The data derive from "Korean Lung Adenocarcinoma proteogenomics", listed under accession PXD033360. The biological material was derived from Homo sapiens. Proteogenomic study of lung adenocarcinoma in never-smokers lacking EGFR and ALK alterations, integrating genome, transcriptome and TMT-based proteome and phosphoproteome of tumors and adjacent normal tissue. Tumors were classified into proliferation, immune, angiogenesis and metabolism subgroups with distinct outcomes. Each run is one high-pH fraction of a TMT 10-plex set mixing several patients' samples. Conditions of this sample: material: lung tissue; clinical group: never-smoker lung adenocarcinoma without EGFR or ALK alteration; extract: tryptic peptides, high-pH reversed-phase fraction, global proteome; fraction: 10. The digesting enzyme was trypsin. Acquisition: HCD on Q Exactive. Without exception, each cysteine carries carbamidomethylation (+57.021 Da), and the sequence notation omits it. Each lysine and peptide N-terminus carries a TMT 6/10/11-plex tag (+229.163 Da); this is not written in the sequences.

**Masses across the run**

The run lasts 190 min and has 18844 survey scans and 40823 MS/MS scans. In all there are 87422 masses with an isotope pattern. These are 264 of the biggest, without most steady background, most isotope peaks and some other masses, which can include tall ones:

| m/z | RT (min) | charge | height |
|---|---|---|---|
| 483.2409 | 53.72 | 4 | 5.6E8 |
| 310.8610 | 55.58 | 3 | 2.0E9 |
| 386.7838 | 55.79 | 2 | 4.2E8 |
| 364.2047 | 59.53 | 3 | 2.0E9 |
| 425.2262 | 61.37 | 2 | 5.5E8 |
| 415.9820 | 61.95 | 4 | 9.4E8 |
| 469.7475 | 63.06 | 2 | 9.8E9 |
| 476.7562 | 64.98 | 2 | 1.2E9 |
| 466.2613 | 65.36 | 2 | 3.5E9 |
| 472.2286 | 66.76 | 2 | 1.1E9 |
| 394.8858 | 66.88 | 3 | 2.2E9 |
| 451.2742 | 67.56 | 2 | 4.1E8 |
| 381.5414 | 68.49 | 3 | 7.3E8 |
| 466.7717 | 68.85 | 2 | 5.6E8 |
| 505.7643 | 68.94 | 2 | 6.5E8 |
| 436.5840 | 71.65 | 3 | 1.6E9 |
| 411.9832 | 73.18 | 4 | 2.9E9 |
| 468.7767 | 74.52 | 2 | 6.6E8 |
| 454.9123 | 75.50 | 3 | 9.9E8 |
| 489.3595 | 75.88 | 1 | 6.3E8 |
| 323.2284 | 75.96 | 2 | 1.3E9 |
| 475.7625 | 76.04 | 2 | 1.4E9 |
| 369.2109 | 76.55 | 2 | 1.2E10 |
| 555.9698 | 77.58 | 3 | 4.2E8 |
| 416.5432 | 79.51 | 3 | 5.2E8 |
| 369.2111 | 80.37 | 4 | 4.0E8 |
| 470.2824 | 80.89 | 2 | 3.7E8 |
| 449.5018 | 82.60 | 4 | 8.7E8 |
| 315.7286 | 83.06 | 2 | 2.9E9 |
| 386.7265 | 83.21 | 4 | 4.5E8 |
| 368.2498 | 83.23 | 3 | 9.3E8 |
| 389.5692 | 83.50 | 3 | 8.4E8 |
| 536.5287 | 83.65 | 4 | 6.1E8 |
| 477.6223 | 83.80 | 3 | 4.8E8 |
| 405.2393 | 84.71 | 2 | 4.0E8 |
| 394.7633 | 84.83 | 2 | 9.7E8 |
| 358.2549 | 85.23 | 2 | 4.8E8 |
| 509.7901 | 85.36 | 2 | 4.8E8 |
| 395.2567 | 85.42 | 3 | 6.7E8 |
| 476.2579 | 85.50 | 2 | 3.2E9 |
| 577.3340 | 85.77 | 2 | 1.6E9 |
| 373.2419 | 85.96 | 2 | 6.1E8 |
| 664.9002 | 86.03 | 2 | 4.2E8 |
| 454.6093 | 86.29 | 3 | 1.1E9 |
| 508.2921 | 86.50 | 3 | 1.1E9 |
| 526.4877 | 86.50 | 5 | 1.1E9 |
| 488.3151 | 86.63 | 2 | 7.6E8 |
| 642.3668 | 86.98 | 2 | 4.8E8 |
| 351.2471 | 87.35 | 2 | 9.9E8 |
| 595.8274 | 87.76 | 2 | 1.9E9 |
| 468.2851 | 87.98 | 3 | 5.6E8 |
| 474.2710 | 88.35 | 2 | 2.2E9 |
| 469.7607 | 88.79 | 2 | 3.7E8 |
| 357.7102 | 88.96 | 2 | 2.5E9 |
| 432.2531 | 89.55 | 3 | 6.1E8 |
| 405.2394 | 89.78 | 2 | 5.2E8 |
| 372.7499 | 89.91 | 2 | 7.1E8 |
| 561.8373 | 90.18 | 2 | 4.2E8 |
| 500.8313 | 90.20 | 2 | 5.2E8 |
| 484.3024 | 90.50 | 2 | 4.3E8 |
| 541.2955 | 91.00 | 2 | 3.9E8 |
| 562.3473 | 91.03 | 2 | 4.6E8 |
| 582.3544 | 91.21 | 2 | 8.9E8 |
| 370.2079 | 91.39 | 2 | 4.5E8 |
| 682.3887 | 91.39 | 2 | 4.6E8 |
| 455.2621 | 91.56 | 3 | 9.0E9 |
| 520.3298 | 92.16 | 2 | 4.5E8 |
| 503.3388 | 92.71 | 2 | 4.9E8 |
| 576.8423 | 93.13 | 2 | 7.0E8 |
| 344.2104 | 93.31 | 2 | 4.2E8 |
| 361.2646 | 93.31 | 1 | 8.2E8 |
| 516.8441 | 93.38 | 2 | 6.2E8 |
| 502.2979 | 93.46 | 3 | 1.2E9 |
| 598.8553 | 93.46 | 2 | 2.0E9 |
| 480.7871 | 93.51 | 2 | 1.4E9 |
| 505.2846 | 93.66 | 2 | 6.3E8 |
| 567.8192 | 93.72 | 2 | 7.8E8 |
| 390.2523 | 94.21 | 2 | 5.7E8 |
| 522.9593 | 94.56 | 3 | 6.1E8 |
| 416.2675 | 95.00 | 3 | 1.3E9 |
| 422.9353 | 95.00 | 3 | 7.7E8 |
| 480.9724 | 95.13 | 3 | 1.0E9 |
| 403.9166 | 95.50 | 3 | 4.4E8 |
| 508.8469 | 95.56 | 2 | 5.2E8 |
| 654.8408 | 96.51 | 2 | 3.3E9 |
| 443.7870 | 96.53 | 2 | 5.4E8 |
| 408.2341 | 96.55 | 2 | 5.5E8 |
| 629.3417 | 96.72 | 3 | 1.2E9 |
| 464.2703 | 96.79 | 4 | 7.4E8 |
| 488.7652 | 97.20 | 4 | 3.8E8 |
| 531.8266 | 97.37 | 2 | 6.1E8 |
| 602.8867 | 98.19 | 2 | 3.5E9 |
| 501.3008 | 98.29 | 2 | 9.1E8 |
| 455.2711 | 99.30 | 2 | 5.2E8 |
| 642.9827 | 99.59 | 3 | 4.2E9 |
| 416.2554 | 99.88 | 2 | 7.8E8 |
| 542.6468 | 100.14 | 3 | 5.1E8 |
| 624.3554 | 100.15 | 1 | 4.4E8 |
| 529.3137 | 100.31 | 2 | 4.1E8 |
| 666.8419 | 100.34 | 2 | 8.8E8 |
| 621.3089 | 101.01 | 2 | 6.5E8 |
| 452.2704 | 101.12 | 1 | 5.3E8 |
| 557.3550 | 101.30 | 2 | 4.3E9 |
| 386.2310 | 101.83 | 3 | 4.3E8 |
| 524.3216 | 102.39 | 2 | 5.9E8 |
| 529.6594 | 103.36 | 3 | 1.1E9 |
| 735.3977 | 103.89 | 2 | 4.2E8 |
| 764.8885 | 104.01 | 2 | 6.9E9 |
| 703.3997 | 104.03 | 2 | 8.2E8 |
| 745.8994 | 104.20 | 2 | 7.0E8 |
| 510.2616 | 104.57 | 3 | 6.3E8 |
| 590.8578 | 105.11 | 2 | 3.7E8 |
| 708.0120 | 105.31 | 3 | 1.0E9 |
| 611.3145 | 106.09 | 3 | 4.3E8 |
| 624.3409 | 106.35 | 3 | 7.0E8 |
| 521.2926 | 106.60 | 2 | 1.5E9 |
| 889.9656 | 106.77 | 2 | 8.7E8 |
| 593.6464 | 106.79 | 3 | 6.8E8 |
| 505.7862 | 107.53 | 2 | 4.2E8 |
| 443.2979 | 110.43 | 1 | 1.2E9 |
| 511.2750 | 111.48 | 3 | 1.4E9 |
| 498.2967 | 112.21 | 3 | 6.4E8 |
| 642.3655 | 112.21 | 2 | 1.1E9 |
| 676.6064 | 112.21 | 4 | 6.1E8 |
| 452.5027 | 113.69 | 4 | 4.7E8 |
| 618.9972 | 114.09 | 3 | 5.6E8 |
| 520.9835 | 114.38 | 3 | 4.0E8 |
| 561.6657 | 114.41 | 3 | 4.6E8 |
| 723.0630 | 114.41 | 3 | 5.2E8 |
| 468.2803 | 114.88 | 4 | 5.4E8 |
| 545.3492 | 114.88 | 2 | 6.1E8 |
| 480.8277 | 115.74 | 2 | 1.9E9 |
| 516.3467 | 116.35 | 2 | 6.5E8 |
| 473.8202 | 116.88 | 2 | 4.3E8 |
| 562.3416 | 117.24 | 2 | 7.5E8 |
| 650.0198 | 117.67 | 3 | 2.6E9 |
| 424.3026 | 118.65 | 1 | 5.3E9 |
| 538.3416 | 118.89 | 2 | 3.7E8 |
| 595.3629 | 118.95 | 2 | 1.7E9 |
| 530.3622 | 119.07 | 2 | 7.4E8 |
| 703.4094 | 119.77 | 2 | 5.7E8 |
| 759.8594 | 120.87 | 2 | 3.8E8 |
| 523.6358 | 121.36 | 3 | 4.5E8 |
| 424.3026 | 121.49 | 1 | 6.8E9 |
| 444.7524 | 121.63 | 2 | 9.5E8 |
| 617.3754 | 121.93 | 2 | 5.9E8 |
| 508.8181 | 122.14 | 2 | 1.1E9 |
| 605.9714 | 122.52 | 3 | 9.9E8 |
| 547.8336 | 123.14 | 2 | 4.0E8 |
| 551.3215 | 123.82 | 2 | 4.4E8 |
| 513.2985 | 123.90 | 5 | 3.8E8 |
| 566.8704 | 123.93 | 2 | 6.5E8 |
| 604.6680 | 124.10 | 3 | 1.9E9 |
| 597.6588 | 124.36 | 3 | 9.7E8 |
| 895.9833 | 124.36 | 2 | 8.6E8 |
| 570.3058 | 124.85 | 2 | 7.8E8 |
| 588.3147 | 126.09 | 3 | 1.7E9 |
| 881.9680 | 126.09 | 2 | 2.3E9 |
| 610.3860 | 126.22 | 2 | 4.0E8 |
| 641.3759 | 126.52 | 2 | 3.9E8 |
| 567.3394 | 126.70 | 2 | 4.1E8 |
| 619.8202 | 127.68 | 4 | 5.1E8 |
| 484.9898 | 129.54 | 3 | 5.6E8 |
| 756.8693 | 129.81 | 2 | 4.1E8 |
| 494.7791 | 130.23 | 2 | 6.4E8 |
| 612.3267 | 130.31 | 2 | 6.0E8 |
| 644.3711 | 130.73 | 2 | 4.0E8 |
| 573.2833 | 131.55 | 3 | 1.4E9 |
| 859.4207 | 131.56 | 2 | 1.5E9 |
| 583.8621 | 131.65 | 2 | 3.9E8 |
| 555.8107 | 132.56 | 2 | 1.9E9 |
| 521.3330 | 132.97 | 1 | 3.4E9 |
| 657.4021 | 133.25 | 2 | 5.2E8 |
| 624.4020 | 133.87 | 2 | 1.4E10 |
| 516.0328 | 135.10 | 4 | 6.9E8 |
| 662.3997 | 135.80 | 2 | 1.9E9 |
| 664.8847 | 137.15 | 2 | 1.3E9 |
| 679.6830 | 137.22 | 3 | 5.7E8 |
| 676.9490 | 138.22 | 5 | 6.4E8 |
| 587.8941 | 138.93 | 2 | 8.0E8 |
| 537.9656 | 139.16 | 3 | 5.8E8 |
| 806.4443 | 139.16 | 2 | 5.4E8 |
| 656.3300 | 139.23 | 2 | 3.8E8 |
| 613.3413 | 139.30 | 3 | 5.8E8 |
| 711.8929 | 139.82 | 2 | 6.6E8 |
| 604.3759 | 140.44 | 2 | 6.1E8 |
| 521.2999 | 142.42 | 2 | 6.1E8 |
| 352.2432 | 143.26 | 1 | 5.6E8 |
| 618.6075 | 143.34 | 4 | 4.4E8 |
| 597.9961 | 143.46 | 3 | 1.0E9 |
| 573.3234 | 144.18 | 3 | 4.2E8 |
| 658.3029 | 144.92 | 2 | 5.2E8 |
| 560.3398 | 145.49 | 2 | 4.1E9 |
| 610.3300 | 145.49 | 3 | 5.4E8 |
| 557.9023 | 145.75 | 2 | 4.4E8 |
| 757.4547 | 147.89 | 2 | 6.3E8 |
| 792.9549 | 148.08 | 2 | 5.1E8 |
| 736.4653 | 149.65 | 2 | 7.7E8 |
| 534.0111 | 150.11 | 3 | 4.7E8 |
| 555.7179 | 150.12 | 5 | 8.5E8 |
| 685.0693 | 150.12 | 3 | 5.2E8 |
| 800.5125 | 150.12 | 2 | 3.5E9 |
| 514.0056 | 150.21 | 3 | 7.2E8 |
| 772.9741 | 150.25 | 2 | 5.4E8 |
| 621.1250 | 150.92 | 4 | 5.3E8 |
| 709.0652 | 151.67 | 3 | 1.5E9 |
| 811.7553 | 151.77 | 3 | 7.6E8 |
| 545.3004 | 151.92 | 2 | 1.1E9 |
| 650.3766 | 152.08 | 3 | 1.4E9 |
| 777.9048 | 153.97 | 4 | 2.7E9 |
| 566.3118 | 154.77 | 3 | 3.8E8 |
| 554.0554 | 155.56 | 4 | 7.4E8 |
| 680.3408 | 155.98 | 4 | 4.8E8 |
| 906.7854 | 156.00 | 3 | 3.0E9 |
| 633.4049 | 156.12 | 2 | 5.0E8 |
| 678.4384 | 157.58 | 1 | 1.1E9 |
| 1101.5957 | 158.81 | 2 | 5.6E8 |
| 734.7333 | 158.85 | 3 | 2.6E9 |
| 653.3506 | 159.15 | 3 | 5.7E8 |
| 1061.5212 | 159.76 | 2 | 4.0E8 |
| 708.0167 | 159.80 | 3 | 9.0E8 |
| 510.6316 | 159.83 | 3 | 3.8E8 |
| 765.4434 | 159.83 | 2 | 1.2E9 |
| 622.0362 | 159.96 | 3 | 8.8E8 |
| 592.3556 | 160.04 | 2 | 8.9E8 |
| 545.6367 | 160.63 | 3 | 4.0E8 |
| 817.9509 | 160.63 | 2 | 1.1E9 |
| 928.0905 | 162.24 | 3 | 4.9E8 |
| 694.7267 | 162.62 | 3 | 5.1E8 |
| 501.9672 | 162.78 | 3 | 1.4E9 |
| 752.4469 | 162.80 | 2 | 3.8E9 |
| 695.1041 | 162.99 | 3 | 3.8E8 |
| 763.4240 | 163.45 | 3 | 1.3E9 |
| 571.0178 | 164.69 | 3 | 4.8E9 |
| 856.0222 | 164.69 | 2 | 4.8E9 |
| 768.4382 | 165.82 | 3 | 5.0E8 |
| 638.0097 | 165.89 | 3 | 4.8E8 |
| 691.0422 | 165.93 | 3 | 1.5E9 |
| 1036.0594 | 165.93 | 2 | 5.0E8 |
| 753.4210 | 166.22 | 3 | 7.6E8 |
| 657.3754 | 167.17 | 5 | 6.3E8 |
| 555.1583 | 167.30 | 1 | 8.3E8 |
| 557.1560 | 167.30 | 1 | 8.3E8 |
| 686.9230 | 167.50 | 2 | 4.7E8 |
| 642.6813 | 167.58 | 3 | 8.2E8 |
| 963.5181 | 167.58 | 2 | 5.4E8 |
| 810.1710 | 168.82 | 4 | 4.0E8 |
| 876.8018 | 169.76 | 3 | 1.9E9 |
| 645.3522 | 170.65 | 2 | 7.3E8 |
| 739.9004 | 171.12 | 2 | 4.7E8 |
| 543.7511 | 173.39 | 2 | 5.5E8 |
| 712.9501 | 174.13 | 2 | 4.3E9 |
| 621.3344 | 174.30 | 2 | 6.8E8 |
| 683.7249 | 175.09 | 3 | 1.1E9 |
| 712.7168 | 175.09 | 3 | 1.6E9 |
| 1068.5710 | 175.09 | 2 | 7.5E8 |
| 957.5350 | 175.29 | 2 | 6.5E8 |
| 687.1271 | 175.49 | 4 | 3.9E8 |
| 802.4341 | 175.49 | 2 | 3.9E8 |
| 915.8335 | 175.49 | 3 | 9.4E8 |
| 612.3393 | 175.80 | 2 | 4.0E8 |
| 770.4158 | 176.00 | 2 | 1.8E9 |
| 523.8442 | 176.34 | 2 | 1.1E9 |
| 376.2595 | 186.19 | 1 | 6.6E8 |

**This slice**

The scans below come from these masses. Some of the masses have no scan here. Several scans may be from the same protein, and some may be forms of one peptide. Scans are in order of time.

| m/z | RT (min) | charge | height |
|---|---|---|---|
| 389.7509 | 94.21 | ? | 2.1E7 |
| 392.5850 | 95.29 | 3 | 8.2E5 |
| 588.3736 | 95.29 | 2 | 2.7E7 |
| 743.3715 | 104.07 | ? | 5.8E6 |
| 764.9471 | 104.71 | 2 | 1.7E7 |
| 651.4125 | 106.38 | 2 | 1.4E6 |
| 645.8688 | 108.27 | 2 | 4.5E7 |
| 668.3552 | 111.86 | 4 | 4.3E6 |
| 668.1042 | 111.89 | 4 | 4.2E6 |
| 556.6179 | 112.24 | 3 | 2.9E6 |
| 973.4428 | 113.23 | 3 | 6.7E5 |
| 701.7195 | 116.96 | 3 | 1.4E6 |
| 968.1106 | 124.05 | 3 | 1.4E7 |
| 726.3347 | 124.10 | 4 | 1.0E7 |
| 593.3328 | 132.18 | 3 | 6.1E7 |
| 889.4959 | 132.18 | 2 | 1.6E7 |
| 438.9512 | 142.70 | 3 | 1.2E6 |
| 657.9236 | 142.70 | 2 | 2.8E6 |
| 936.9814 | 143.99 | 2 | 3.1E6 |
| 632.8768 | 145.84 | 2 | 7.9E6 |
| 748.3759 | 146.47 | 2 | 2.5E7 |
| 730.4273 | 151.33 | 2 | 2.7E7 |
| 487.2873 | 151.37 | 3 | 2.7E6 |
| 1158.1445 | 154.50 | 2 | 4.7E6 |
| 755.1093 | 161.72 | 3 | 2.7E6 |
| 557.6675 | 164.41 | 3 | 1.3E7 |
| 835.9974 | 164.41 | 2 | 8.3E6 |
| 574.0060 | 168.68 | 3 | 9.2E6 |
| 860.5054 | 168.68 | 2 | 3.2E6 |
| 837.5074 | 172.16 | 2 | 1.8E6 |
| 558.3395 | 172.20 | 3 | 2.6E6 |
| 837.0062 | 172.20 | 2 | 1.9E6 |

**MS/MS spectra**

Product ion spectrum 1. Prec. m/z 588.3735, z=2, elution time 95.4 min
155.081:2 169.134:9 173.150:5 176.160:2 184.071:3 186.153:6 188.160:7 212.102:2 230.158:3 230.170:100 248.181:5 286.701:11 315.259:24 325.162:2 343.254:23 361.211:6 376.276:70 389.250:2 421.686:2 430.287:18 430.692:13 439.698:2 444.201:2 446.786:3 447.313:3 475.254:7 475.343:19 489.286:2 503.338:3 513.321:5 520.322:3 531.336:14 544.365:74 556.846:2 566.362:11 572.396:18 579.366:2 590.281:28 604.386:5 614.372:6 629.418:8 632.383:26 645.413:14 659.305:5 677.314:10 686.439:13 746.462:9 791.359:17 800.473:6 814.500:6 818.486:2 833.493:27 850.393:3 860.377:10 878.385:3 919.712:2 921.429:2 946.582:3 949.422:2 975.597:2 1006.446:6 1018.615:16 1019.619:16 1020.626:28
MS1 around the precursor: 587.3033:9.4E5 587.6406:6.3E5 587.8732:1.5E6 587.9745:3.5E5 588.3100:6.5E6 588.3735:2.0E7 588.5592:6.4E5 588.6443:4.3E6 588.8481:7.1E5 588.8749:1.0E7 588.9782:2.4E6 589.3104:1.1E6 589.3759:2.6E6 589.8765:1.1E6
Assignment: ISTTPAK
Est. probability: 0.99
From: Integrin beta-1 (ITGB1, P05556)
Matched peaks: whole tag = 230.170 | y3 = 544.365 | y1 = 376.276 | y6 = 833.493 | b4 = 632.383 | a1 = 315.259 | b1 = 343.254 | b2 = 430.287 | b3 = 531.336 | y4 = 645.413 | y5 = 746.462 | b6 = 800.473 | b4-H2O = 614.372 | b3-H2O = 513.321 | a4 = 604.386 | a3 = 503.338 | y2 = 447.313 | precursor-H2O^2 = 579.366

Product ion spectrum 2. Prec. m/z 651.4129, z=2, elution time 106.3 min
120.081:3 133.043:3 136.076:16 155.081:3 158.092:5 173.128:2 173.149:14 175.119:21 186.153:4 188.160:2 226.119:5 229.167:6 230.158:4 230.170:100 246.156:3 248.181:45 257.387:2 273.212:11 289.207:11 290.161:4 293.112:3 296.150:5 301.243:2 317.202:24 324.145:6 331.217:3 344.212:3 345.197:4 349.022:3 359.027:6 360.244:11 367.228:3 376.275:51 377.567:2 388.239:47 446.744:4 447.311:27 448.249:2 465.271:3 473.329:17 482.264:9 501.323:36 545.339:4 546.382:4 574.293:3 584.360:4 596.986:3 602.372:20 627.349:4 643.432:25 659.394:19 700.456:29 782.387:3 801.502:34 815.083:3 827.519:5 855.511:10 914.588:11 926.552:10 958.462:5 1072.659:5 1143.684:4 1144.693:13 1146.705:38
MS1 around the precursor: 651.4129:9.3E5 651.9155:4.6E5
Assignment: SAITGPVAK
Est. probability: 0.99
From: Large ribosomal subunit protein uL14 (RPL23, P62829)
Matched peaks: whole tag = 230.170 | y1 = 376.275 | b2 = 388.239 | b3 = 501.323 | y6 = 801.502 | y5 = 700.456 | y2 = 447.311 | y4 = 643.432 | b1 = 317.202 | b4 = 602.372 | b5 = 659.394 | a3 = 473.329 | a1 = 289.207 | a2 = 360.244 | y7 = 914.588 | b8 = 926.552 | b7 = 855.511 | a7 = 827.519 | y3 = 546.382 | b4-H2O = 584.360 | internal-GP = 155.081

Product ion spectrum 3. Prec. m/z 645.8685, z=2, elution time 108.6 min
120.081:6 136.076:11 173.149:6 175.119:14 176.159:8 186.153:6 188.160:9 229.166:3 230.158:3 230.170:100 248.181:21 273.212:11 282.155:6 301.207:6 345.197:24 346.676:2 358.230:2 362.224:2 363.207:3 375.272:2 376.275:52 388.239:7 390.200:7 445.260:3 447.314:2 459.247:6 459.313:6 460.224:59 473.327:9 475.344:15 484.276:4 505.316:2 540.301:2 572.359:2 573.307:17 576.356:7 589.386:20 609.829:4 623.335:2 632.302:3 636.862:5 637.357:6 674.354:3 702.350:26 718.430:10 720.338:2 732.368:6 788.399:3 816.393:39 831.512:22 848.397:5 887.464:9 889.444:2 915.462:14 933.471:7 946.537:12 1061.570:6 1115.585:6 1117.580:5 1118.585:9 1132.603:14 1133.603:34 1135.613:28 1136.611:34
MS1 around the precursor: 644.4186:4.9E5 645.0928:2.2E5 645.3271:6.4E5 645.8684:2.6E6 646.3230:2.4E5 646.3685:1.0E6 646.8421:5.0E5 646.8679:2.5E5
Assignment: DDLENVK
Est. probability: 0.99
From: Integrin beta-1 (ITGB1, P05556)
Matched peaks: whole tag = 230.170 | b2 = 460.224 | y1 = 376.275 | b5 = 816.393 | b4 = 702.350 | b1 = 345.197 | y5 = 831.512 | y3 = 589.386 | b3 = 573.307 | y2 = 475.344 | b6 = 915.462 | y6 = 946.537 | y4 = 718.430 | a6 = 887.464 | precursor-NH3^2 = 637.357 | precursor-H2O^2 = 636.862 | a5 = 788.399 | a4 = 674.354 | y3-NH3 = 572.359

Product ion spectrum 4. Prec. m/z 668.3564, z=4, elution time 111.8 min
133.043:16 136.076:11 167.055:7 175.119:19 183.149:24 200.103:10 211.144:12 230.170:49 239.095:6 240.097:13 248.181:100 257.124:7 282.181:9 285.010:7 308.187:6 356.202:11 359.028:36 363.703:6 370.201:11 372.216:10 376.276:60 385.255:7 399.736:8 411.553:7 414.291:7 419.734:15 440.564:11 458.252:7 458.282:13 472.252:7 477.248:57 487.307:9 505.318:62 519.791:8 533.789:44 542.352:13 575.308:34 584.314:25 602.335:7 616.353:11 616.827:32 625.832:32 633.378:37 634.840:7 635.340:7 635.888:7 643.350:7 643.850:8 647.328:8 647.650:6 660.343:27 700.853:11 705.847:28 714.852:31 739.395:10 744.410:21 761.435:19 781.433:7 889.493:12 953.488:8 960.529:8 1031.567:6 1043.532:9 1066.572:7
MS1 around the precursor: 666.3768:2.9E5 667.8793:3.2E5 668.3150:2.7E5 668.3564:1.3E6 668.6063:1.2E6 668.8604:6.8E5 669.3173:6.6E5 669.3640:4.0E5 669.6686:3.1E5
Assignment: VTGDHVDLTTCPLAAGAQQEK as its M+1 isotope
Est. probability: 0.99
From: Cystatin-M (CST6, Q15828)
Matched peaks: y2 = 505.318 | y1 = 376.276 | b7^2 = 477.248 | whole tag = 230.170 | b8^2 = 533.789 | y3 = 633.378 | b9-H2O^2 = 575.308 | b10-H2O^2 = 625.832 | b11^2 = 714.852 | b11-H2O^2 = 705.847 | b9^2 = 584.314 | internal-PL-CO = 183.149 | y4-NH3 = 744.410 | y4 = 761.435 | imm(C(cam)) = 133.043 | b6^2 = 419.734 | internal-PL = 211.144 | y6 = 889.493 | y3-NH3 = 616.353 | b5^2 = 370.201 | internal-AQ = 200.103 | y4-H2O^2 = 372.216 | b5 = 739.395 | internal-PLA = 282.181 | b3 = 487.307 | b7 = 953.488 | y7 = 960.529 | b10^2 M+1 = 635.340 | b4 = 602.335 | b10^2 = 634.840 | y7-NH3^2 = 472.252 | b8 = 1066.572 | internal-QQ = 257.124 | y8 = 1031.567 | y3-H2O^2 = 308.187

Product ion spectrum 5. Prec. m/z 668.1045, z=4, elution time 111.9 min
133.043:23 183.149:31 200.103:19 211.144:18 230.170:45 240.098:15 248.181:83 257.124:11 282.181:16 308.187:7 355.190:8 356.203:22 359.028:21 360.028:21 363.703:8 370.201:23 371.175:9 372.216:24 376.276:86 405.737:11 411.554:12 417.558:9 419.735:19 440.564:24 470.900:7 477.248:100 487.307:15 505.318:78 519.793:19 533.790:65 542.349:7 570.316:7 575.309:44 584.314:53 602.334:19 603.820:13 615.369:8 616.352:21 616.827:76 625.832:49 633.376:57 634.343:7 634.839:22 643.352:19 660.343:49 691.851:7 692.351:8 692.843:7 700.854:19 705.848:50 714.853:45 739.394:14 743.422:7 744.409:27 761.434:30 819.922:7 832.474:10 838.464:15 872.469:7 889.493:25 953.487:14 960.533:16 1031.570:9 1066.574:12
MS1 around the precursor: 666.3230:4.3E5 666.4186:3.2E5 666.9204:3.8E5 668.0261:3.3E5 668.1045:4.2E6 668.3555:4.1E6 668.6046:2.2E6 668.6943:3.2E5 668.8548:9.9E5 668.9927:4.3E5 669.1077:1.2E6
Assignment: VTGDHVDLTTCPLAAGAQQEK
Est. probability: 0.99
From: Cystatin-M (CST6, Q15828)
Matched peaks: b7^2 = 477.248 | y1 = 376.276 | y2 = 505.318 | b8^2 = 533.790 | y3 = 633.376 | b9^2 = 584.314 | b11-H2O^2 = 705.848 | b10-H2O^2 = 625.832 | b11^2 = 714.853 | whole tag = 230.170 | b9-H2O^2 = 575.309 | internal-PL-CO = 183.149 | y4 = 761.434 | y4-NH3 = 744.409 | y6 = 889.493 | y4-H2O^2 = 372.216 | imm(C(cam)) = 133.043 | b5^2 = 370.201 | b10^2 = 634.839 | y3-NH3 = 616.352 | internal-AQ = 200.103 | b6^2 = 419.735 | b4 = 602.334 | internal-PL = 211.144 | internal-PLA = 282.181 | y7 = 960.533 | b3 = 487.307 | b6 = 838.464 | b5 = 739.394 | b7 = 953.487 | b8 = 1066.574 | internal-QQ = 257.124 | y5 = 832.474 | internal-CPL = 371.175 | y8 = 1031.570 | y3-H2O = 615.369 | y6-NH3 = 872.469 | y4-H2O = 743.422 | y3-H2O^2 = 308.187 | b13^2 = 819.922

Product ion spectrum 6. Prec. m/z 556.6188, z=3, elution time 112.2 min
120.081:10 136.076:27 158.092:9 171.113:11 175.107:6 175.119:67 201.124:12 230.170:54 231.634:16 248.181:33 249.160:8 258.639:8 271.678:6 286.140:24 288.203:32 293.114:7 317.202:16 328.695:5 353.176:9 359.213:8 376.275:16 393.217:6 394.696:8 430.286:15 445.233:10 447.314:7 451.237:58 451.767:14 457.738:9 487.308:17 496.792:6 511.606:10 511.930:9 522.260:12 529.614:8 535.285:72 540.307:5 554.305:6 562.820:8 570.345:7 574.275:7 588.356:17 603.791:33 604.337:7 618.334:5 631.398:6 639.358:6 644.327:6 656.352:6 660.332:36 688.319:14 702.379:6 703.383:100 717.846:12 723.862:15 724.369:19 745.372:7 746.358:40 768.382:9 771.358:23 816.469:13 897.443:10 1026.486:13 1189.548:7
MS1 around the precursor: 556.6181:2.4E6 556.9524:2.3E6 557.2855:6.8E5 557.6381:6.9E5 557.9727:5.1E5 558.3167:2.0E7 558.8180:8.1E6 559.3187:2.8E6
Assignment: SLGTDLM[Oxidation]NEMRR
Est. probability: 0.99
From: Integrin beta-1 (ITGB1, P05556)
Matched peaks: b5 = 703.383 | precursor-CH4SO^3 = 535.285 | y1 = 175.119 | whole tag = 230.170 | b3 = 487.308 | b4 = 588.356 | b1 = 317.202 | y3^2 = 231.634 | b2 = 430.286 | y5-NH3 = 688.319 | b6 = 816.469 | y3-NH3 = 445.233 | y5^2 = 353.176 | y1-NH3 = 158.092 | b4-H2O = 570.345 | y4-NH3 = 574.275

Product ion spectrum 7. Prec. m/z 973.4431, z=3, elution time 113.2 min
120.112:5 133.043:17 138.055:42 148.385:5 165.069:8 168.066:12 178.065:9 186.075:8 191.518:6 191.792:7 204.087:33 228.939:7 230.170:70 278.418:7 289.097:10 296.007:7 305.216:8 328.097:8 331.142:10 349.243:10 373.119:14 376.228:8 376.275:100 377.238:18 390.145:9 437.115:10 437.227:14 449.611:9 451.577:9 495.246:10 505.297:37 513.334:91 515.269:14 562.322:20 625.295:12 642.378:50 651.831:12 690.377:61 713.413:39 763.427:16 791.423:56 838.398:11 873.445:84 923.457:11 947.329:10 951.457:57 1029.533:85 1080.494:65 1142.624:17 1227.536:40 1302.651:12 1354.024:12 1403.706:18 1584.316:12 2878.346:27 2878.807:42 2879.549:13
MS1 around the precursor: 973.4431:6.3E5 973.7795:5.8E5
Assignment: FQGQTCEM[Oxidation]CQTCLGVCAEHK
Est. probability: 0.99
From: Integrin beta-1 (ITGB1, P05556)
Matched peaks: y1 = 376.275 | y2 = 513.334 | y7 = 1029.533 | y5 = 873.445 | whole tag = 230.170 | b7 = 1080.494 | b4 = 690.377 | b6 = 951.457 | b5 = 791.423 | y3 = 642.378 | b8 = 1227.536 | y4 = 713.413 | b2 = 505.297 | b3 = 562.322 | b1 = 377.238 | y10 = 1403.706 | imm(C(cam)) = 133.043 | y8 = 1142.624 | a5 = 763.427 | y5^2 = 437.227 | y7^2 = 515.269 | y9^2 = 651.831 | y9 = 1302.651 | a6 = 923.457 | internal-CLG = 331.142 | internal-CQ = 289.097 | a1 = 349.243 | internal-CEM[Oxidation] = 437.115 | internal-QTC = 390.145

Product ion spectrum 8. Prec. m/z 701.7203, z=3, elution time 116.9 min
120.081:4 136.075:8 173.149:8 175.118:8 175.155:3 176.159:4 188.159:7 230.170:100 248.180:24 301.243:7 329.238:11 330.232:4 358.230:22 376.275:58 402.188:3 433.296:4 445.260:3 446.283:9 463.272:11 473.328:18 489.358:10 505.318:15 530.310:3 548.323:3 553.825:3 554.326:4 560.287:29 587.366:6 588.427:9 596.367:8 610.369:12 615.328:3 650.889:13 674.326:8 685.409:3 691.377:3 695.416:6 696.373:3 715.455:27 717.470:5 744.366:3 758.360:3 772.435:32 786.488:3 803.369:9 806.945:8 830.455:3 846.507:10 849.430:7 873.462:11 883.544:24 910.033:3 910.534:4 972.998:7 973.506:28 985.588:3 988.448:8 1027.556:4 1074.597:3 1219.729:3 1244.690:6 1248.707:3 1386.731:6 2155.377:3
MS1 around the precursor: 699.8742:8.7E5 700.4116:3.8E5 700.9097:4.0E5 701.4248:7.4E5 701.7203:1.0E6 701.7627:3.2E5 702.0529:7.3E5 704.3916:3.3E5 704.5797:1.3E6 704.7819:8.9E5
Assignment: QSN[Deamidated]NEANLREEVLK
Est. probability: 0.99
From: Programmed cell death 6-interacting protein (PDCD6IP, Q8WUM4)
Matched peaks: whole tag = 230.170 | y1 = 376.275 | y11^2 = 772.435 | b3 = 560.287 | b1 = 358.230 | y9^2 = 650.889 | y13^2 = 873.462 | y5 = 846.507 | y2 = 489.358 | y3 = 588.427 | b5 = 803.369 | b7 = 988.448 | b4 = 674.326 | y4 = 717.470 | a1 = 330.232 | b2 = 445.260 | b11^2 = 758.360 | y6-NH3 = 985.588

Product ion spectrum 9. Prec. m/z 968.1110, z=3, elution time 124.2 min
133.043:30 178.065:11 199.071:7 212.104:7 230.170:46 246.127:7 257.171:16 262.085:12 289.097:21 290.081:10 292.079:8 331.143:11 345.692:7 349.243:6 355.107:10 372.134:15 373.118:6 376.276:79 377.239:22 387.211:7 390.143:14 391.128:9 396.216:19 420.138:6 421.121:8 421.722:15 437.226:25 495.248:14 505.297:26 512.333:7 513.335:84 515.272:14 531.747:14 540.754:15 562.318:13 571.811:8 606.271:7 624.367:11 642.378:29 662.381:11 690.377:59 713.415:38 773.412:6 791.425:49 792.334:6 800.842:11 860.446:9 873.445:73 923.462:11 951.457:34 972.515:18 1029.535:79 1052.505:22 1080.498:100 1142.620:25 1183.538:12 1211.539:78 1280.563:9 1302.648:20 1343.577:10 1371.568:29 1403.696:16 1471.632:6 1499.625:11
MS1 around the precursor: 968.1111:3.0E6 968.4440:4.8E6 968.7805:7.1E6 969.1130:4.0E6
Against scan 7, this peptide measures about 16.00 Da lighter. Recurring here: scan 7's y4, y5, y5^2, y7, y7^2, y8, y9 and y10. Shifted by that mass: that scan's b8 to 1211.539.
Assignment: FQGQTCEMCQTCLGVCAEHK
Est. probability: 0.99
From: Integrin beta-1 (ITGB1, P05556)
Matched peaks: b7 = 1080.498 | y2 = 513.335 | y1 = 376.276 | y7 = 1029.535 | b8 = 1211.539 | y5 = 873.445 | b4 = 690.377 | b5 = 791.425 | whole tag = 230.170 | y4 = 713.415 | b6 = 951.457 | imm(C(cam)) = 133.043 | y3 = 642.378 | b9 = 1371.568 | b2 = 505.297 | y8 = 1142.620 | y5^2 = 437.226 | a7 = 1052.505 | b1 = 377.239 | internal-CQ = 289.097 | y9 = 1302.648 | y6 = 972.515 | y2^2 = 257.171 | y10 = 1403.696 | internal-QTC-H2O = 372.134 | y7^2 = 515.272 | internal-QTC = 390.143 | b3 = 562.318 | a8 = 1183.538 | internal-TC = 262.085 | a6 = 923.462 | internal-CLG = 331.143 | b10 = 1499.625 | a4 = 662.381 | y3-H2O = 624.367 | a9 = 1343.577 | internal-CE = 290.081 | internal-TCE = 391.128 | internal-MC = 292.079 | y8^2 = 571.811 | internal-CEM = 421.121 | internal-MCQ = 420.138 | internal-TCE-H2O = 373.118 | a1 = 349.243 | a10 = 1471.632 | b5-H2O = 773.412

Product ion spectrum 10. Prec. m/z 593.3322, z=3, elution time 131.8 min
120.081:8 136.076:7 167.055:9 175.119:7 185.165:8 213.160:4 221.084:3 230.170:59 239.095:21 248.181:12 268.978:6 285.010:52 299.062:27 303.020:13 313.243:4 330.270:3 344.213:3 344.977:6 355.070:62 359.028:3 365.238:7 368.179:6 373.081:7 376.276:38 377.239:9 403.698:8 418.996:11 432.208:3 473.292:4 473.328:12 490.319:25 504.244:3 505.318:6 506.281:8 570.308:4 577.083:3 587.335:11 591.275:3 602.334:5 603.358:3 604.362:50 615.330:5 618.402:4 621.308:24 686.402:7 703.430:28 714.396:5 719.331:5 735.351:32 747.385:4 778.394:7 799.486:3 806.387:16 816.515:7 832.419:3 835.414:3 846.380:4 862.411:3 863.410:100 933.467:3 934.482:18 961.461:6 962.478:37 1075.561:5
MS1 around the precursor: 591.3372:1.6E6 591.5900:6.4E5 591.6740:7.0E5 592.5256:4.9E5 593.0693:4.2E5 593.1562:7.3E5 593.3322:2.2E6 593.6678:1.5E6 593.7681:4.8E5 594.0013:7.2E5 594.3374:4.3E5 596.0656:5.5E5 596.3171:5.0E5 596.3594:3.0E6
Assignment: FEDNAGVIVNNK
Est. probability: 0.99
From: Large ribosomal subunit protein uL14 (RPL23, P62829)
Matched peaks: b6 = 863.410 | whole tag = 230.170 | y3 = 604.362 | y1 = 376.276 | b7 = 962.478 | b4 = 735.351 | y4 = 703.430 | y2 = 490.319 | b3 = 621.308 | a7 = 934.482 | b5 = 806.387 | precursor-H2O^3 = 587.335 | b1 = 377.239 | b2 = 506.281 | imm(F) = 120.081 | internal-VI-CO = 185.165 | a5 = 778.394 | y5 = 816.515 | y4-NH3 = 686.402 | b8 = 1075.561 | y2-NH3 = 473.292 | b6-NH3 = 846.380 | internal-VI = 213.160 | a6 = 835.414 | y5-NH3 = 799.486

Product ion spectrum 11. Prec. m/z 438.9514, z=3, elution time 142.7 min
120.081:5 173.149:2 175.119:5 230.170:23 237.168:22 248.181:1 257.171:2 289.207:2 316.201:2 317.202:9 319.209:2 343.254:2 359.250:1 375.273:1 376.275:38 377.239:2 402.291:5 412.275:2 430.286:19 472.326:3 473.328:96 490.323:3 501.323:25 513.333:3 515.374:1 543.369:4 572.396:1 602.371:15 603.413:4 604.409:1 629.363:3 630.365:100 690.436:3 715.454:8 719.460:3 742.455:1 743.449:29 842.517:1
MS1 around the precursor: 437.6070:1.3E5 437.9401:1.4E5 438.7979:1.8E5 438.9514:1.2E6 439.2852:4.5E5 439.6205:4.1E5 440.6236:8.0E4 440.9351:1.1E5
Assignment: SIAELVPK
Est. probability: 0.99
From: V-type proton ATPase subunit d 1 (ATP6V0D1, P61421)
Matched peaks: b4 = 630.365 | y2 = 473.328 | y1 = 376.275 | b5 = 743.449 | b3 = 501.323 | whole tag = 230.170 | y2^2 = 237.168 | b2 = 430.286 | a4 = 602.371 | b1 = 317.202 | a5 = 715.454 | a2 = 402.291 | b2-H2O = 412.275 | a1 = 289.207 | y1-NH3 = 359.250 | y3 = 572.396 | b6 = 842.517

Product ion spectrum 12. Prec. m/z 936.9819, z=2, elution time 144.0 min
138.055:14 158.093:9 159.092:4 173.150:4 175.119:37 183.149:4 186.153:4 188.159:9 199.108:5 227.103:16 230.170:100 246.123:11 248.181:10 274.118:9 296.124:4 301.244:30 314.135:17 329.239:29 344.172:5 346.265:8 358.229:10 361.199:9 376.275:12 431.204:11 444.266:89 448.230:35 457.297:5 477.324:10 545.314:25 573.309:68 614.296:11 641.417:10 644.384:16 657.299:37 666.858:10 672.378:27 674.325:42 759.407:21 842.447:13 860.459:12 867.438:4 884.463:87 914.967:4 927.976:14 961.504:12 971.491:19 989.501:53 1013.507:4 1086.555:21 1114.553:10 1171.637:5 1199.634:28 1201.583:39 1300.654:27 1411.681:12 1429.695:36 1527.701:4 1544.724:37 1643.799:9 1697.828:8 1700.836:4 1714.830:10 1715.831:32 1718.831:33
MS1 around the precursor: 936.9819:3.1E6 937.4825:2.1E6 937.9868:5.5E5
Assignment: VDEVSTEPIPESWR
Est. probability: 0.99
From: Long-chain fatty acid transport protein 2 (SLC27A2, O14975)
Matched peaks: whole tag = 230.170 | b2 = 444.266 | y7 = 884.463 | b3 = 573.309 | b7 = 989.501 | y5 = 674.325 | y10 = 1201.583 | y13 = 1544.724 | y5-NH3 = 657.299 | y1 = 175.119 | y12 = 1429.695 | y3 = 448.230 | a1 = 301.244 | b1 = 329.239 | b9 = 1199.634 | y11 = 1300.654 | b4 = 672.378 | a3 = 545.314 | b8 = 1086.555 | b5 = 759.407 | b7-H2O = 971.491 | internal-PES = 314.135 | a4 = 644.384 | internal-EP = 227.103 | precursor-H2O^2 = 927.976 | b6-H2O = 842.447 | b6 = 860.459 | y12-H2O = 1411.681 | a7 = 961.504 | internal-SW-CO = 246.123 | y3-NH3 = 431.204 | y9 = 1114.553 | internal-SW = 274.118 | y2 = 361.199 | y1-NH3 = 158.093 | internal-EP-CO = 199.108 | y2-NH3 = 344.172 | a9 = 1171.637 | y8 = 1013.507 | y7-NH3 = 867.438 | imm(W) = 159.092 | internal-PES-H2O = 296.124 | y13-NH3 = 1527.701

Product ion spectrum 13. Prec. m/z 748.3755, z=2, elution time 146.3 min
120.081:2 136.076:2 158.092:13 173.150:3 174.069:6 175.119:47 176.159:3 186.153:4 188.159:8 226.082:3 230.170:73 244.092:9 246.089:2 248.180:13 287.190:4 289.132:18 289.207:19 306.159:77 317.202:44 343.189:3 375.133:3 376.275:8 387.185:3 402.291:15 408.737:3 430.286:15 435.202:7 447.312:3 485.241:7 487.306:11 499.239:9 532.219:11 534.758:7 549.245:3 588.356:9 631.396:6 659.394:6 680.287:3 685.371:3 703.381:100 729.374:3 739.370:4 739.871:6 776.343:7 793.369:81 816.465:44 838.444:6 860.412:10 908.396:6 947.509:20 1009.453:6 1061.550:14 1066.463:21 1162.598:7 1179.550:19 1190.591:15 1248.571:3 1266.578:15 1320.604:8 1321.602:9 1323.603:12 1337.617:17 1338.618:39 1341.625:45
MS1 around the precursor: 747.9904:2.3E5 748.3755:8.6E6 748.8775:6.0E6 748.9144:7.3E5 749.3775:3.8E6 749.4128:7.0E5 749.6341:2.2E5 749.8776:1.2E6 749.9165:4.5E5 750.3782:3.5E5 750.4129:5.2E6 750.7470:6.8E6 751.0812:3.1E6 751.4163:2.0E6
Relative to scan 6, this peptide measures about 172.10 Da lighter. The peaks in common include scan 6's b1, b2, b3, b4, b5, b6 and y1.
Assignment: SLGTDLMNEMR
Est. probability: 0.99
From: Integrin beta-1 (ITGB1, P05556)
Matched peaks: b5 = 703.381 | y6 = 793.369 | y2 = 306.159 | whole tag = 230.170 | y1 = 175.119 | b6 = 816.465 | b1 = 317.202 | y9 = 1066.463 | b7 = 947.509 | a1 = 289.207 | y10 = 1179.550 | y2-NH3 = 289.132 | a2 = 402.291 | b9 = 1190.591 | b2 = 430.286 | b8 = 1061.550 | y1-NH3 = 158.092 | b3 = 487.306 | y4-NH3 = 532.219 | b4 = 588.356 | internal-NE = 244.092 | a9 = 1162.598 | y3 = 435.202 | y6-NH3 = 776.343 | y8 = 1009.453 | y7 = 908.396 | precursor-H2O^2 M+1 = 739.871 | precursor-H2O^2 = 739.370 | y5 = 680.287 | internal-MNE = 375.133 | y4 = 549.245 | internal-NE-H2O = 226.082 | b5-H2O = 685.371 | internal-LGTD = 387.185 | internal-MN = 246.089

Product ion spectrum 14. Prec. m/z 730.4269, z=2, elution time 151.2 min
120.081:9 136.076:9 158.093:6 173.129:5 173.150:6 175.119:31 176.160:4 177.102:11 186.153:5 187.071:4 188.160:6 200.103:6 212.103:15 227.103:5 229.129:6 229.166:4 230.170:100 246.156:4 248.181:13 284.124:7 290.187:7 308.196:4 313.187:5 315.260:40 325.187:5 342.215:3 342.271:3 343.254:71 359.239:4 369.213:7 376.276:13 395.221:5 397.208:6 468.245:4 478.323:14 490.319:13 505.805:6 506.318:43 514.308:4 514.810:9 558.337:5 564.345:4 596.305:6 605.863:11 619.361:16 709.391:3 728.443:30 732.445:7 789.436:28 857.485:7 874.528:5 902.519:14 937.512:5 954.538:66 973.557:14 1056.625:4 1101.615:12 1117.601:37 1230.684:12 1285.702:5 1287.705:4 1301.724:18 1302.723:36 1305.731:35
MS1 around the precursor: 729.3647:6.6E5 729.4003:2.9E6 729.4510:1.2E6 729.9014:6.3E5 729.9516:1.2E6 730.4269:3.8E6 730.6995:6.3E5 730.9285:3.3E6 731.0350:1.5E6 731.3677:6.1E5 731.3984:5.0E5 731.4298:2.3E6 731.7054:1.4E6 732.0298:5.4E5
Assignment: LYPEGLAQLAR
Est. probability: 0.99
From: V-type proton ATPase subunit d 1 (ATP6V0D1, P61421)
Matched peaks: whole tag = 230.170 | b1 = 343.254 | y9 = 954.538 | b2 = 506.318 | a1 = 315.260 | y10 = 1117.601 | y1 = 175.119 | y7 = 728.443 | b5 = 789.436 | b6 = 902.519 | a2 = 478.323 | b7 = 973.557 | b8 = 1101.615 | imm(Y) = 136.076 | internal-PEG = 284.124 | y8 = 857.485 | y1-NH3 = 158.093 | internal-PEGLAQ = 596.305 | internal-PEGL = 397.208 | internal-AQ = 200.103 | y2-NH3 = 229.129 | internal-PE = 227.103 | y9-NH3 = 937.512 | a6 = 874.528 | internal-LAQ = 313.187 | y5 = 558.337 | y2 = 246.156 | y3 = 359.239 | internal-PEGLA = 468.245 | internal-EG = 187.071 | y3-NH3 = 342.215

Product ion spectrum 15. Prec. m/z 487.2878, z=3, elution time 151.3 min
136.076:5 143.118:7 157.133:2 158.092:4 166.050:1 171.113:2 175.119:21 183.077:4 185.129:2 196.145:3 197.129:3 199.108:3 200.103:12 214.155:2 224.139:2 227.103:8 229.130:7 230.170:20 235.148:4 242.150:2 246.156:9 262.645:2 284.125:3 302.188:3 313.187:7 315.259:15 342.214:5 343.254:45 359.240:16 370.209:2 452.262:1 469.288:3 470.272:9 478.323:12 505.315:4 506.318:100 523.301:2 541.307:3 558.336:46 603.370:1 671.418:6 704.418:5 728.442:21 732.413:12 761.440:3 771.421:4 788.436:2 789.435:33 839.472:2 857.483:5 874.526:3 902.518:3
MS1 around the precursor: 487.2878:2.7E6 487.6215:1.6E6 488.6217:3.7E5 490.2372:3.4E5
Same neutral mass as scan 14, in a different charge state and at about the same time. Recurring here: scan 14's b5, b6, y1, y2, y3, y5, y7 and y8.
Assignment: LYPEGLAQLAR
Est. probability: 0.99
From: V-type proton ATPase subunit d 1 (ATP6V0D1, P61421)
Matched peaks: b2 = 506.318 | y5 = 558.336 | b1 = 343.254 | b5 = 789.435 | y7 = 728.442 | y1 = 175.119 | whole tag = 230.170 | y3 = 359.240 | a1 = 315.259 | b4 = 732.413 | a2 = 478.323 | internal-AQ = 200.103 | y2 = 246.156 | y4-NH3 = 470.272 | internal-PE = 227.103 | internal-LAQ = 313.187 | y2-NH3 = 229.130 | internal-GL-CO = 143.118 | y6 = 671.418 | imm(Y) = 136.076 | y3-NH3 = 342.214 | y8 = 857.483 | a4 = 704.418 | y1-NH3 = 158.092 | b5-H2O = 771.421 | internal-PEG = 284.125 | y4-H2O = 469.288 | internal-PE-CO = 199.108 | a5 = 761.440 | y5-NH3 = 541.307 | a6 = 874.526 | b6 = 902.518 | internal-GL = 171.113 | y8-H2O = 839.472 | internal-QL-CO = 214.155 | internal-QL = 242.150 | internal-LA-CO = 157.133 | internal-LA = 185.129 | internal-GLAQ = 370.209 | b3 = 603.370

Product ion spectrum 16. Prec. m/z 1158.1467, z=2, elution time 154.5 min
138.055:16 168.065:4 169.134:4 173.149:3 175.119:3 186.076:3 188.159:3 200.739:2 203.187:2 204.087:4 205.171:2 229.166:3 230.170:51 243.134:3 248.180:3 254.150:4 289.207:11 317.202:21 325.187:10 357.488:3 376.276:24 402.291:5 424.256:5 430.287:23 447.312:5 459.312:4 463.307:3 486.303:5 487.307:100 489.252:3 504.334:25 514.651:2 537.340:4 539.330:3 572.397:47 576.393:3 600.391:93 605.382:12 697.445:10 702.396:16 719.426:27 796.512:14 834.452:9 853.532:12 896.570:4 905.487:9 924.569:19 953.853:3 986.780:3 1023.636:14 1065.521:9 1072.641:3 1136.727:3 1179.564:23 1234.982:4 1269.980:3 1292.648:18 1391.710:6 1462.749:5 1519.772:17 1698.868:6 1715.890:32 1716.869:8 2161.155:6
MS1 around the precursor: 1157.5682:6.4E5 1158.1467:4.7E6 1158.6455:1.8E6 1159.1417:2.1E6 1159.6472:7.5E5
Assignment: SLGLPVGAVINCADNTGAK
Est. probability: 0.99
From: Large ribosomal subunit protein uL14 (RPL23, P62829)
Matched peaks: b3 = 487.307 | b4 = 600.391 | whole tag = 230.170 | a4 = 572.397 | y15 = 1715.890 | y5 = 719.426 | y3 = 504.334 | y1 = 376.276 | y9 = 1179.564 | b2 = 430.287 | b1 = 317.202 | b8 = 924.569 | y10 = 1292.648 | y13 = 1519.772 | y5-NH3 = 702.396 | b9 = 1023.636 | b6 = 796.512 | b7 = 853.532 | y4 = 605.382 | a1 = 289.207 | internal-PVGA = 325.187 | b5 = 697.445 | y8 = 1065.521 | y6 = 834.452 | y7 = 905.487 | y15-NH3 = 1698.868 | y11 = 1391.710 | internal-PVGAV = 424.256 | y12 = 1462.749 | a2 = 402.291 | y2 = 447.312 | a3 = 459.312 | internal-PVGAVI = 537.340 | internal-PVG = 254.150 | b10 = 1136.727

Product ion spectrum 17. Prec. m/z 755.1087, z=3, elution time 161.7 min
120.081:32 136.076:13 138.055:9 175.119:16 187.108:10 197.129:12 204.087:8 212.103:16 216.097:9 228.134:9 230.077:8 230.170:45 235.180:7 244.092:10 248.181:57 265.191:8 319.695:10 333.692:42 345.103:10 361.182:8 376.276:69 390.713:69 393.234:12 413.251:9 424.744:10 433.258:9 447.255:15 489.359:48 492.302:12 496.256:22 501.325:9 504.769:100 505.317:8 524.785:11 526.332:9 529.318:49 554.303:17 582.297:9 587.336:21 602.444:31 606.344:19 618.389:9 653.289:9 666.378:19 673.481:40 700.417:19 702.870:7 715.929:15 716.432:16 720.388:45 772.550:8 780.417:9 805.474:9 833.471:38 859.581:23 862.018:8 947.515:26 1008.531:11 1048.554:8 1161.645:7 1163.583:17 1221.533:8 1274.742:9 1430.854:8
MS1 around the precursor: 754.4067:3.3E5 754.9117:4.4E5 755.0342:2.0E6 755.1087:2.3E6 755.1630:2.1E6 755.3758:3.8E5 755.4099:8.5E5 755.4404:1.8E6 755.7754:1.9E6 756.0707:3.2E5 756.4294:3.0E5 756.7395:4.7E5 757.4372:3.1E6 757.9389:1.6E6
Assignment: YVNNLNTDQLSVALLK
Est. probability: 0.99
From: Intermembrane lipid transfer protein VPS13D (VPS13D, Q5THJ4)
Matched peaks: y1 = 376.276 | y2 = 489.359 | b4 = 720.388 | whole tag = 230.170 | y4 = 673.481 | b5 = 833.471 | y3 = 602.444 | b6 = 947.515 | y6 = 859.581 | b3 = 606.344 | b8 = 1163.583 | y11^2 M+1 = 716.432 | y11^2 = 715.929 | imm(Y) = 136.076 | b1 = 393.234 | b2 = 492.302 | a5 = 805.474 | y5 = 772.550 | b7 = 1048.554 | y11 = 1430.854

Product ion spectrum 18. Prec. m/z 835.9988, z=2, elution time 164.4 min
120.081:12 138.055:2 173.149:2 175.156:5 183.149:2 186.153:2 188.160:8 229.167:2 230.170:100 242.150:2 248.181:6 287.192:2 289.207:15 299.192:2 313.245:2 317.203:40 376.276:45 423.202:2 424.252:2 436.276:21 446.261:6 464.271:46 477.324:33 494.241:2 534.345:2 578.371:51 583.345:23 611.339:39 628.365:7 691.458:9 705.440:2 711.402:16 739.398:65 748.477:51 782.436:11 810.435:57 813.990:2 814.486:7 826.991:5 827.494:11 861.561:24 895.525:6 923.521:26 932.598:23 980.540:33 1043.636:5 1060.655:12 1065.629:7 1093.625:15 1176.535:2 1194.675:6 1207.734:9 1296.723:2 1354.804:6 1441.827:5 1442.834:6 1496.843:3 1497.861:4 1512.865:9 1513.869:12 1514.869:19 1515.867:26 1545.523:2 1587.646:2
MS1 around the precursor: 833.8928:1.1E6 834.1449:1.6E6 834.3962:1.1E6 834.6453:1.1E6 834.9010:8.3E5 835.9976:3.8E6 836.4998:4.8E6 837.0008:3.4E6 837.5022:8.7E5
Assignment: SFFQALGITTK
Est. probability: 0.99
From: Putative ribosomal protein uL10-like (RPLP0P6, Q8NHW5) (or a close relative)
Matched peaks: whole tag = 230.170 | b4 = 739.398 | b5 = 810.435 | y5 = 748.477 | y3 = 578.371 | b2 = 464.271 | y1 = 376.276 | b1 = 317.203 | b3 = 611.339 | y2 = 477.324 | b7 = 980.540 | b6 = 923.521 | y6 = 861.561 | y7 = 932.598 | a3 = 583.345 | a2 = 436.276 | a4 = 711.402 | b8 = 1093.625 | a1 = 289.207 | y8 = 1060.655 | imm(F) = 120.081 | a5 = 782.436 | y4 = 691.458 | y9 = 1207.734 | a8 = 1065.629 | a6 = 895.525 | b9 = 1194.675 | b2-H2O = 446.261 | y10 = 1354.804 | precursor-H2O^2 = 826.991 | y8-NH3 = 1043.636 | internal-FFQA = 494.241 | internal-FFQ = 423.202 | internal-ALG = 242.150

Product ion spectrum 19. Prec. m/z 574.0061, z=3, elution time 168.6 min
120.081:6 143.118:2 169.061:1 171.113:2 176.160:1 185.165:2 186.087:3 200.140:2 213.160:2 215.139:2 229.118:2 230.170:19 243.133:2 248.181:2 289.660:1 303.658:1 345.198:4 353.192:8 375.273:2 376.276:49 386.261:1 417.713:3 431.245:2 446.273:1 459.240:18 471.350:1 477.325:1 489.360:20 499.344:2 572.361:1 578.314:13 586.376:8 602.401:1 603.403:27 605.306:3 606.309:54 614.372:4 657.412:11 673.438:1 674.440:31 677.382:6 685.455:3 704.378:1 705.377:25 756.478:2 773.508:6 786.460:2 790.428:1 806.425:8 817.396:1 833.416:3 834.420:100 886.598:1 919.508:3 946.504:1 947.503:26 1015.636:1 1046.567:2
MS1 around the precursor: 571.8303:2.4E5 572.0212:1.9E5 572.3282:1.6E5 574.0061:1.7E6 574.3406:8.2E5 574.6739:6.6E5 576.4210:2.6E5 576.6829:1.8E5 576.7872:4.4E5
Assignment: DNFVELVANLK
Est. probability: 0.99
From: Programmed cell death 6-interacting protein (PDCD6IP, Q8WUM4)
Matched peaks: b5 = 834.420 | b3 = 606.309 | y1 = 376.276 | y4 = 674.440 | y3 = 603.403 | b6 = 947.503 | b4 = 705.377 | y2 = 489.360 | whole tag = 230.170 | b2 = 459.240 | a3 = 578.314 | y4-NH3 = 657.412 | a5 = 806.425 | y3-NH3 = 586.376 | y5 = 773.508 | imm(F) = 120.081 | a4 = 677.382 | b1 = 345.198 | internal-AN = 186.087 | a6 = 919.508 | internal-EL-CO = 215.139 | internal-LV-CO = 185.165 | y5-NH3 = 756.478 | internal-VA-CO = 143.118 | b7 = 1046.567 | internal-VE = 229.118 | internal-EL = 243.133 | internal-LV = 213.160 | internal-VA = 171.113 | a2 = 431.245 | b5-NH3 = 817.396 | y7 = 1015.636 | y6 = 886.598 | y2-H2O = 471.350

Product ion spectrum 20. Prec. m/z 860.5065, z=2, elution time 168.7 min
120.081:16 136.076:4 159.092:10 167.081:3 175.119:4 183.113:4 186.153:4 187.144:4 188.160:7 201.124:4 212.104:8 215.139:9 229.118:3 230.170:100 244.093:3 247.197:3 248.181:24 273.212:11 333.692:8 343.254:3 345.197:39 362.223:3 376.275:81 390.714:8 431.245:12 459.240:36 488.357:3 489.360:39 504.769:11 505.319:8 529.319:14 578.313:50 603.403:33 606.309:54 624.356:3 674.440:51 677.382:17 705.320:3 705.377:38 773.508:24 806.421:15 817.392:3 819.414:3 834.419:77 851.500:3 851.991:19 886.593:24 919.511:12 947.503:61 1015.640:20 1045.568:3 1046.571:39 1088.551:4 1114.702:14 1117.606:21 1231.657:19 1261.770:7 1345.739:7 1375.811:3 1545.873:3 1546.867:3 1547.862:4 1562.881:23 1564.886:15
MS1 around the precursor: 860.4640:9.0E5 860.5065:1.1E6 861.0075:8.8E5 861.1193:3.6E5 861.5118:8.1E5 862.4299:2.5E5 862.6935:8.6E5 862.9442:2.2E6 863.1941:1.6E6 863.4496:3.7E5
The same neutral mass as scan 19, in a different charge state and at about the same time. The peaks in common include that scan's b7, y1, y2, y3, y4, y5, y6 and y7.
Assignment: DNFVELVANLK
Est. probability: 0.99
From: Programmed cell death 6-interacting protein (PDCD6IP, Q8WUM4)
Matched peaks: whole tag = 230.170 | y1 = 376.275 | b5 = 834.419 | b6 = 947.503 | b3 = 606.309 | y4 = 674.440 | a3 = 578.313 | y2 = 489.360 | b7 = 1046.571 | b1 = 345.197 | b4 = 705.377 | b2 = 459.240 | y3 = 603.403 | y5 = 773.508 | y6 = 886.593 | b8 = 1117.606 | y7 = 1015.640 | b9 = 1231.657 | precursor-NH3^2 = 851.991 | a4 = 677.382 | imm(F) = 120.081 | a5 = 806.421 | y8 = 1114.702 | a2 = 431.245 | a6 = 919.511 | y9 = 1261.770 | internal-VE-CO = 201.124 | internal-VE = 229.118 | b5-NH3 = 817.392 | y10 = 1375.811 | precursor-H2O^2 = 851.500

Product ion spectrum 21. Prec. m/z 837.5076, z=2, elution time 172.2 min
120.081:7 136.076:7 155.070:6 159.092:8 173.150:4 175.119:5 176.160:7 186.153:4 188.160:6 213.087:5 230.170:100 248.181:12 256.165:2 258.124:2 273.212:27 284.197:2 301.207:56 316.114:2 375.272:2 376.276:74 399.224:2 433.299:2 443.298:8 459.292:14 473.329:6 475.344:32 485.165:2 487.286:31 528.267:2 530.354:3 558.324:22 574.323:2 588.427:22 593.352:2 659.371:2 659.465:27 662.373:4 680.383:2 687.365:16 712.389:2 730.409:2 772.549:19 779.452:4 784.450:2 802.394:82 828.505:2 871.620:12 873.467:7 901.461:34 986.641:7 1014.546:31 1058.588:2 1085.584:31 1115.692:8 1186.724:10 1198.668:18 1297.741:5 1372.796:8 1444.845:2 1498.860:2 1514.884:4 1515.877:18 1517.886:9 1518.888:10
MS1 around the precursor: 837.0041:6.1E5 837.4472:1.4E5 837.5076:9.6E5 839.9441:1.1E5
Assignment: AWAEDVLALVK as its M+1 isotope
Est. probability: 0.99
From: 1-phosphatidylinositol 4,5-bisphosphate phosphodiesterase beta-2 (PLCB2, Q00722)
Matched peaks: whole tag = 230.170 | b5 = 802.394 | y1 = 376.276 | b1 = 301.207 | b6 = 901.461 | y2 = 475.344 | b8 = 1085.584 | b2 = 487.286 | b7 = 1014.546 | a1 = 273.212 | y4 = 659.465 | b3 = 558.324 | y3 = 588.427 | y5 = 772.549 | b9 = 1198.668 | b4 = 687.365 | a2 = 459.292 | y6 = 871.620 | y9 = 1186.724 | y8 = 1115.692 | y10 = 1372.796 | imm(W) = 159.092 | a6 = 873.467 | y7 = 986.641 | b10 = 1297.741 | internal-WA = 258.124 | internal-VLA = 284.197 | a4 = 659.371 | internal-AED = 316.114 | internal-DVLA = 399.224

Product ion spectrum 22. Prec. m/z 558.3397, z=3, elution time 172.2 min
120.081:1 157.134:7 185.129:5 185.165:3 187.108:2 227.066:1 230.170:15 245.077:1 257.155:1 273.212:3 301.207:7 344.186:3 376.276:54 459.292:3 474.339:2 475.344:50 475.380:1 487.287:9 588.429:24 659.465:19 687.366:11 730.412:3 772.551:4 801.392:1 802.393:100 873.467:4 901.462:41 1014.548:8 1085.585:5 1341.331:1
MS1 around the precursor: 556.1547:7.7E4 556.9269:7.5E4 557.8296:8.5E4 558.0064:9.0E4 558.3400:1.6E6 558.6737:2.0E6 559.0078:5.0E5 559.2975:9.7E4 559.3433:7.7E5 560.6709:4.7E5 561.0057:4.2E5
Assignment: AWAEDVLALVK
Est. probability: 0.99
From: 1-phosphatidylinositol 4,5-bisphosphate phosphodiesterase beta-2 (PLCB2, Q00722)
Matched peaks: b5 = 802.393 | y1 = 376.276 | y2 = 475.344 | b6 = 901.462 | y3 = 588.429 | y4 = 659.465 | whole tag = 230.170 | b4 = 687.366 | b2 = 487.287 | b7 = 1014.548 | b1 = 301.207 | internal-LA-CO = 157.134 | b8 = 1085.585 | internal-LA = 185.129 | a6 = 873.467 | y5 = 772.551 | a1 = 273.212 | a2 = 459.292 | internal-ED-H2O = 227.066 | internal-ED = 245.077

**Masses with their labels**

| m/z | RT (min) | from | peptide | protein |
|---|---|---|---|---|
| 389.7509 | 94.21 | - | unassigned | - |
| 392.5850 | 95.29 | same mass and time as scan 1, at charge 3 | ISTTPAK | ITGB1 |
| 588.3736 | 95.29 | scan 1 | ISTTPAK | ITGB1 |
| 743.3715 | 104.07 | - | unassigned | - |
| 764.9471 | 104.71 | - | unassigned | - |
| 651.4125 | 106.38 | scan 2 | SAITGPVAK | RPL23 |
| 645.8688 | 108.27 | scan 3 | DDLENVK | ITGB1 |
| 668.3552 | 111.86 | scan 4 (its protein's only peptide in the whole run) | VTGDHVDLTTCPLAAGAQQEK as its M+1 isotope | CST6 (rests on one peptide) |
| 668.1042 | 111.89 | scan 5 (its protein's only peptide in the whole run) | VTGDHVDLTTCPLAAGAQQEK | CST6 (rests on one peptide) |
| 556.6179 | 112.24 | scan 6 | SLGTDLM[Oxidation]NEMRR | ITGB1 |
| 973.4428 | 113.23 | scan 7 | FQGQTCEM[Oxidation]CQTCLGVCAEHK | ITGB1 |
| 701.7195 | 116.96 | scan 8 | QSN[Deamidated]NEANLREEVLK | PDCD6IP |
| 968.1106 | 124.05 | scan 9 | FQGQTCEMCQTCLGVCAEHK | ITGB1 |
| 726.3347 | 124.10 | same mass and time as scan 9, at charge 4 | FQGQTCEMCQTCLGVCAEHK | ITGB1 |
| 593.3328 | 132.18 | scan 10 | FEDNAGVIVNNK | RPL23 |
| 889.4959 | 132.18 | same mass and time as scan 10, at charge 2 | FEDNAGVIVNNK | RPL23 |
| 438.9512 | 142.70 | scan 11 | SIAELVPK | ATP6V0D1 |
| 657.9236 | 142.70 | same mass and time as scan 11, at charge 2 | SIAELVPK | ATP6V0D1 |
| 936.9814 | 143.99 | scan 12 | VDEVSTEPIPESWR | SLC27A2 |
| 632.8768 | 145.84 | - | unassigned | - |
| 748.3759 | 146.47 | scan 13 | SLGTDLMNEMR | ITGB1 |
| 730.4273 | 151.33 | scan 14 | LYPEGLAQLAR | ATP6V0D1 |
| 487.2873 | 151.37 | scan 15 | LYPEGLAQLAR | ATP6V0D1 |
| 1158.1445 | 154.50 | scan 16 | SLGLPVGAVINCADNTGAK | RPL23 |
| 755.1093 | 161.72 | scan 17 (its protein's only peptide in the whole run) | YVNNLNTDQLSVALLK | VPS13D (rests on one peptide) |
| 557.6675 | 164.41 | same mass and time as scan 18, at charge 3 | SFFQALGITTK | RPLP0P6 (or a close relative) |
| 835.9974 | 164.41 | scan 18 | SFFQALGITTK | RPLP0P6 (or a close relative) |
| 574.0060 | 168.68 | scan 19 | DNFVELVANLK | PDCD6IP |
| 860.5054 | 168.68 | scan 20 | DNFVELVANLK | PDCD6IP |
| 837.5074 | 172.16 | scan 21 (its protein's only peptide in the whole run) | AWAEDVLALVK as its M+1 isotope | PLCB2 (rests on one peptide) |
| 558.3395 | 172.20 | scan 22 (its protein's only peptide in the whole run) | AWAEDVLALVK | PLCB2 (rests on one peptide) |
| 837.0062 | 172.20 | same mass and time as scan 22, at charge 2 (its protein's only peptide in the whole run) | AWAEDVLALVK | PLCB2 (rests on one peptide) |

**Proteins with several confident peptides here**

- Scans 1, 3, 6, 7, 9 and 13: 5 peptides of Integrin beta-1 (ITGB1, P05556). These scans cover residues 157-175, 196-202 and 625-644 of its 798 residues.
- Scans 2, 10 and 16: 3 peptides of Large ribosomal subunit protein uL14 (RPL23, P62829). These scans cover residues 17-35, 98-109 and 115-123 of its 140 residues.
- Scans 8, 19 and 20: 2 peptides of Programmed cell death 6-interacting protein (PDCD6IP, Q8WUM4). These scans cover residues 641-654 and 661-671 of its 868 residues.
- Scans 11, 14 and 15: 2 peptides of V-type proton ATPase subunit d 1 (ATP6V0D1, P61421). These scans cover residues 121-128 and 247-257 of its 351 residues.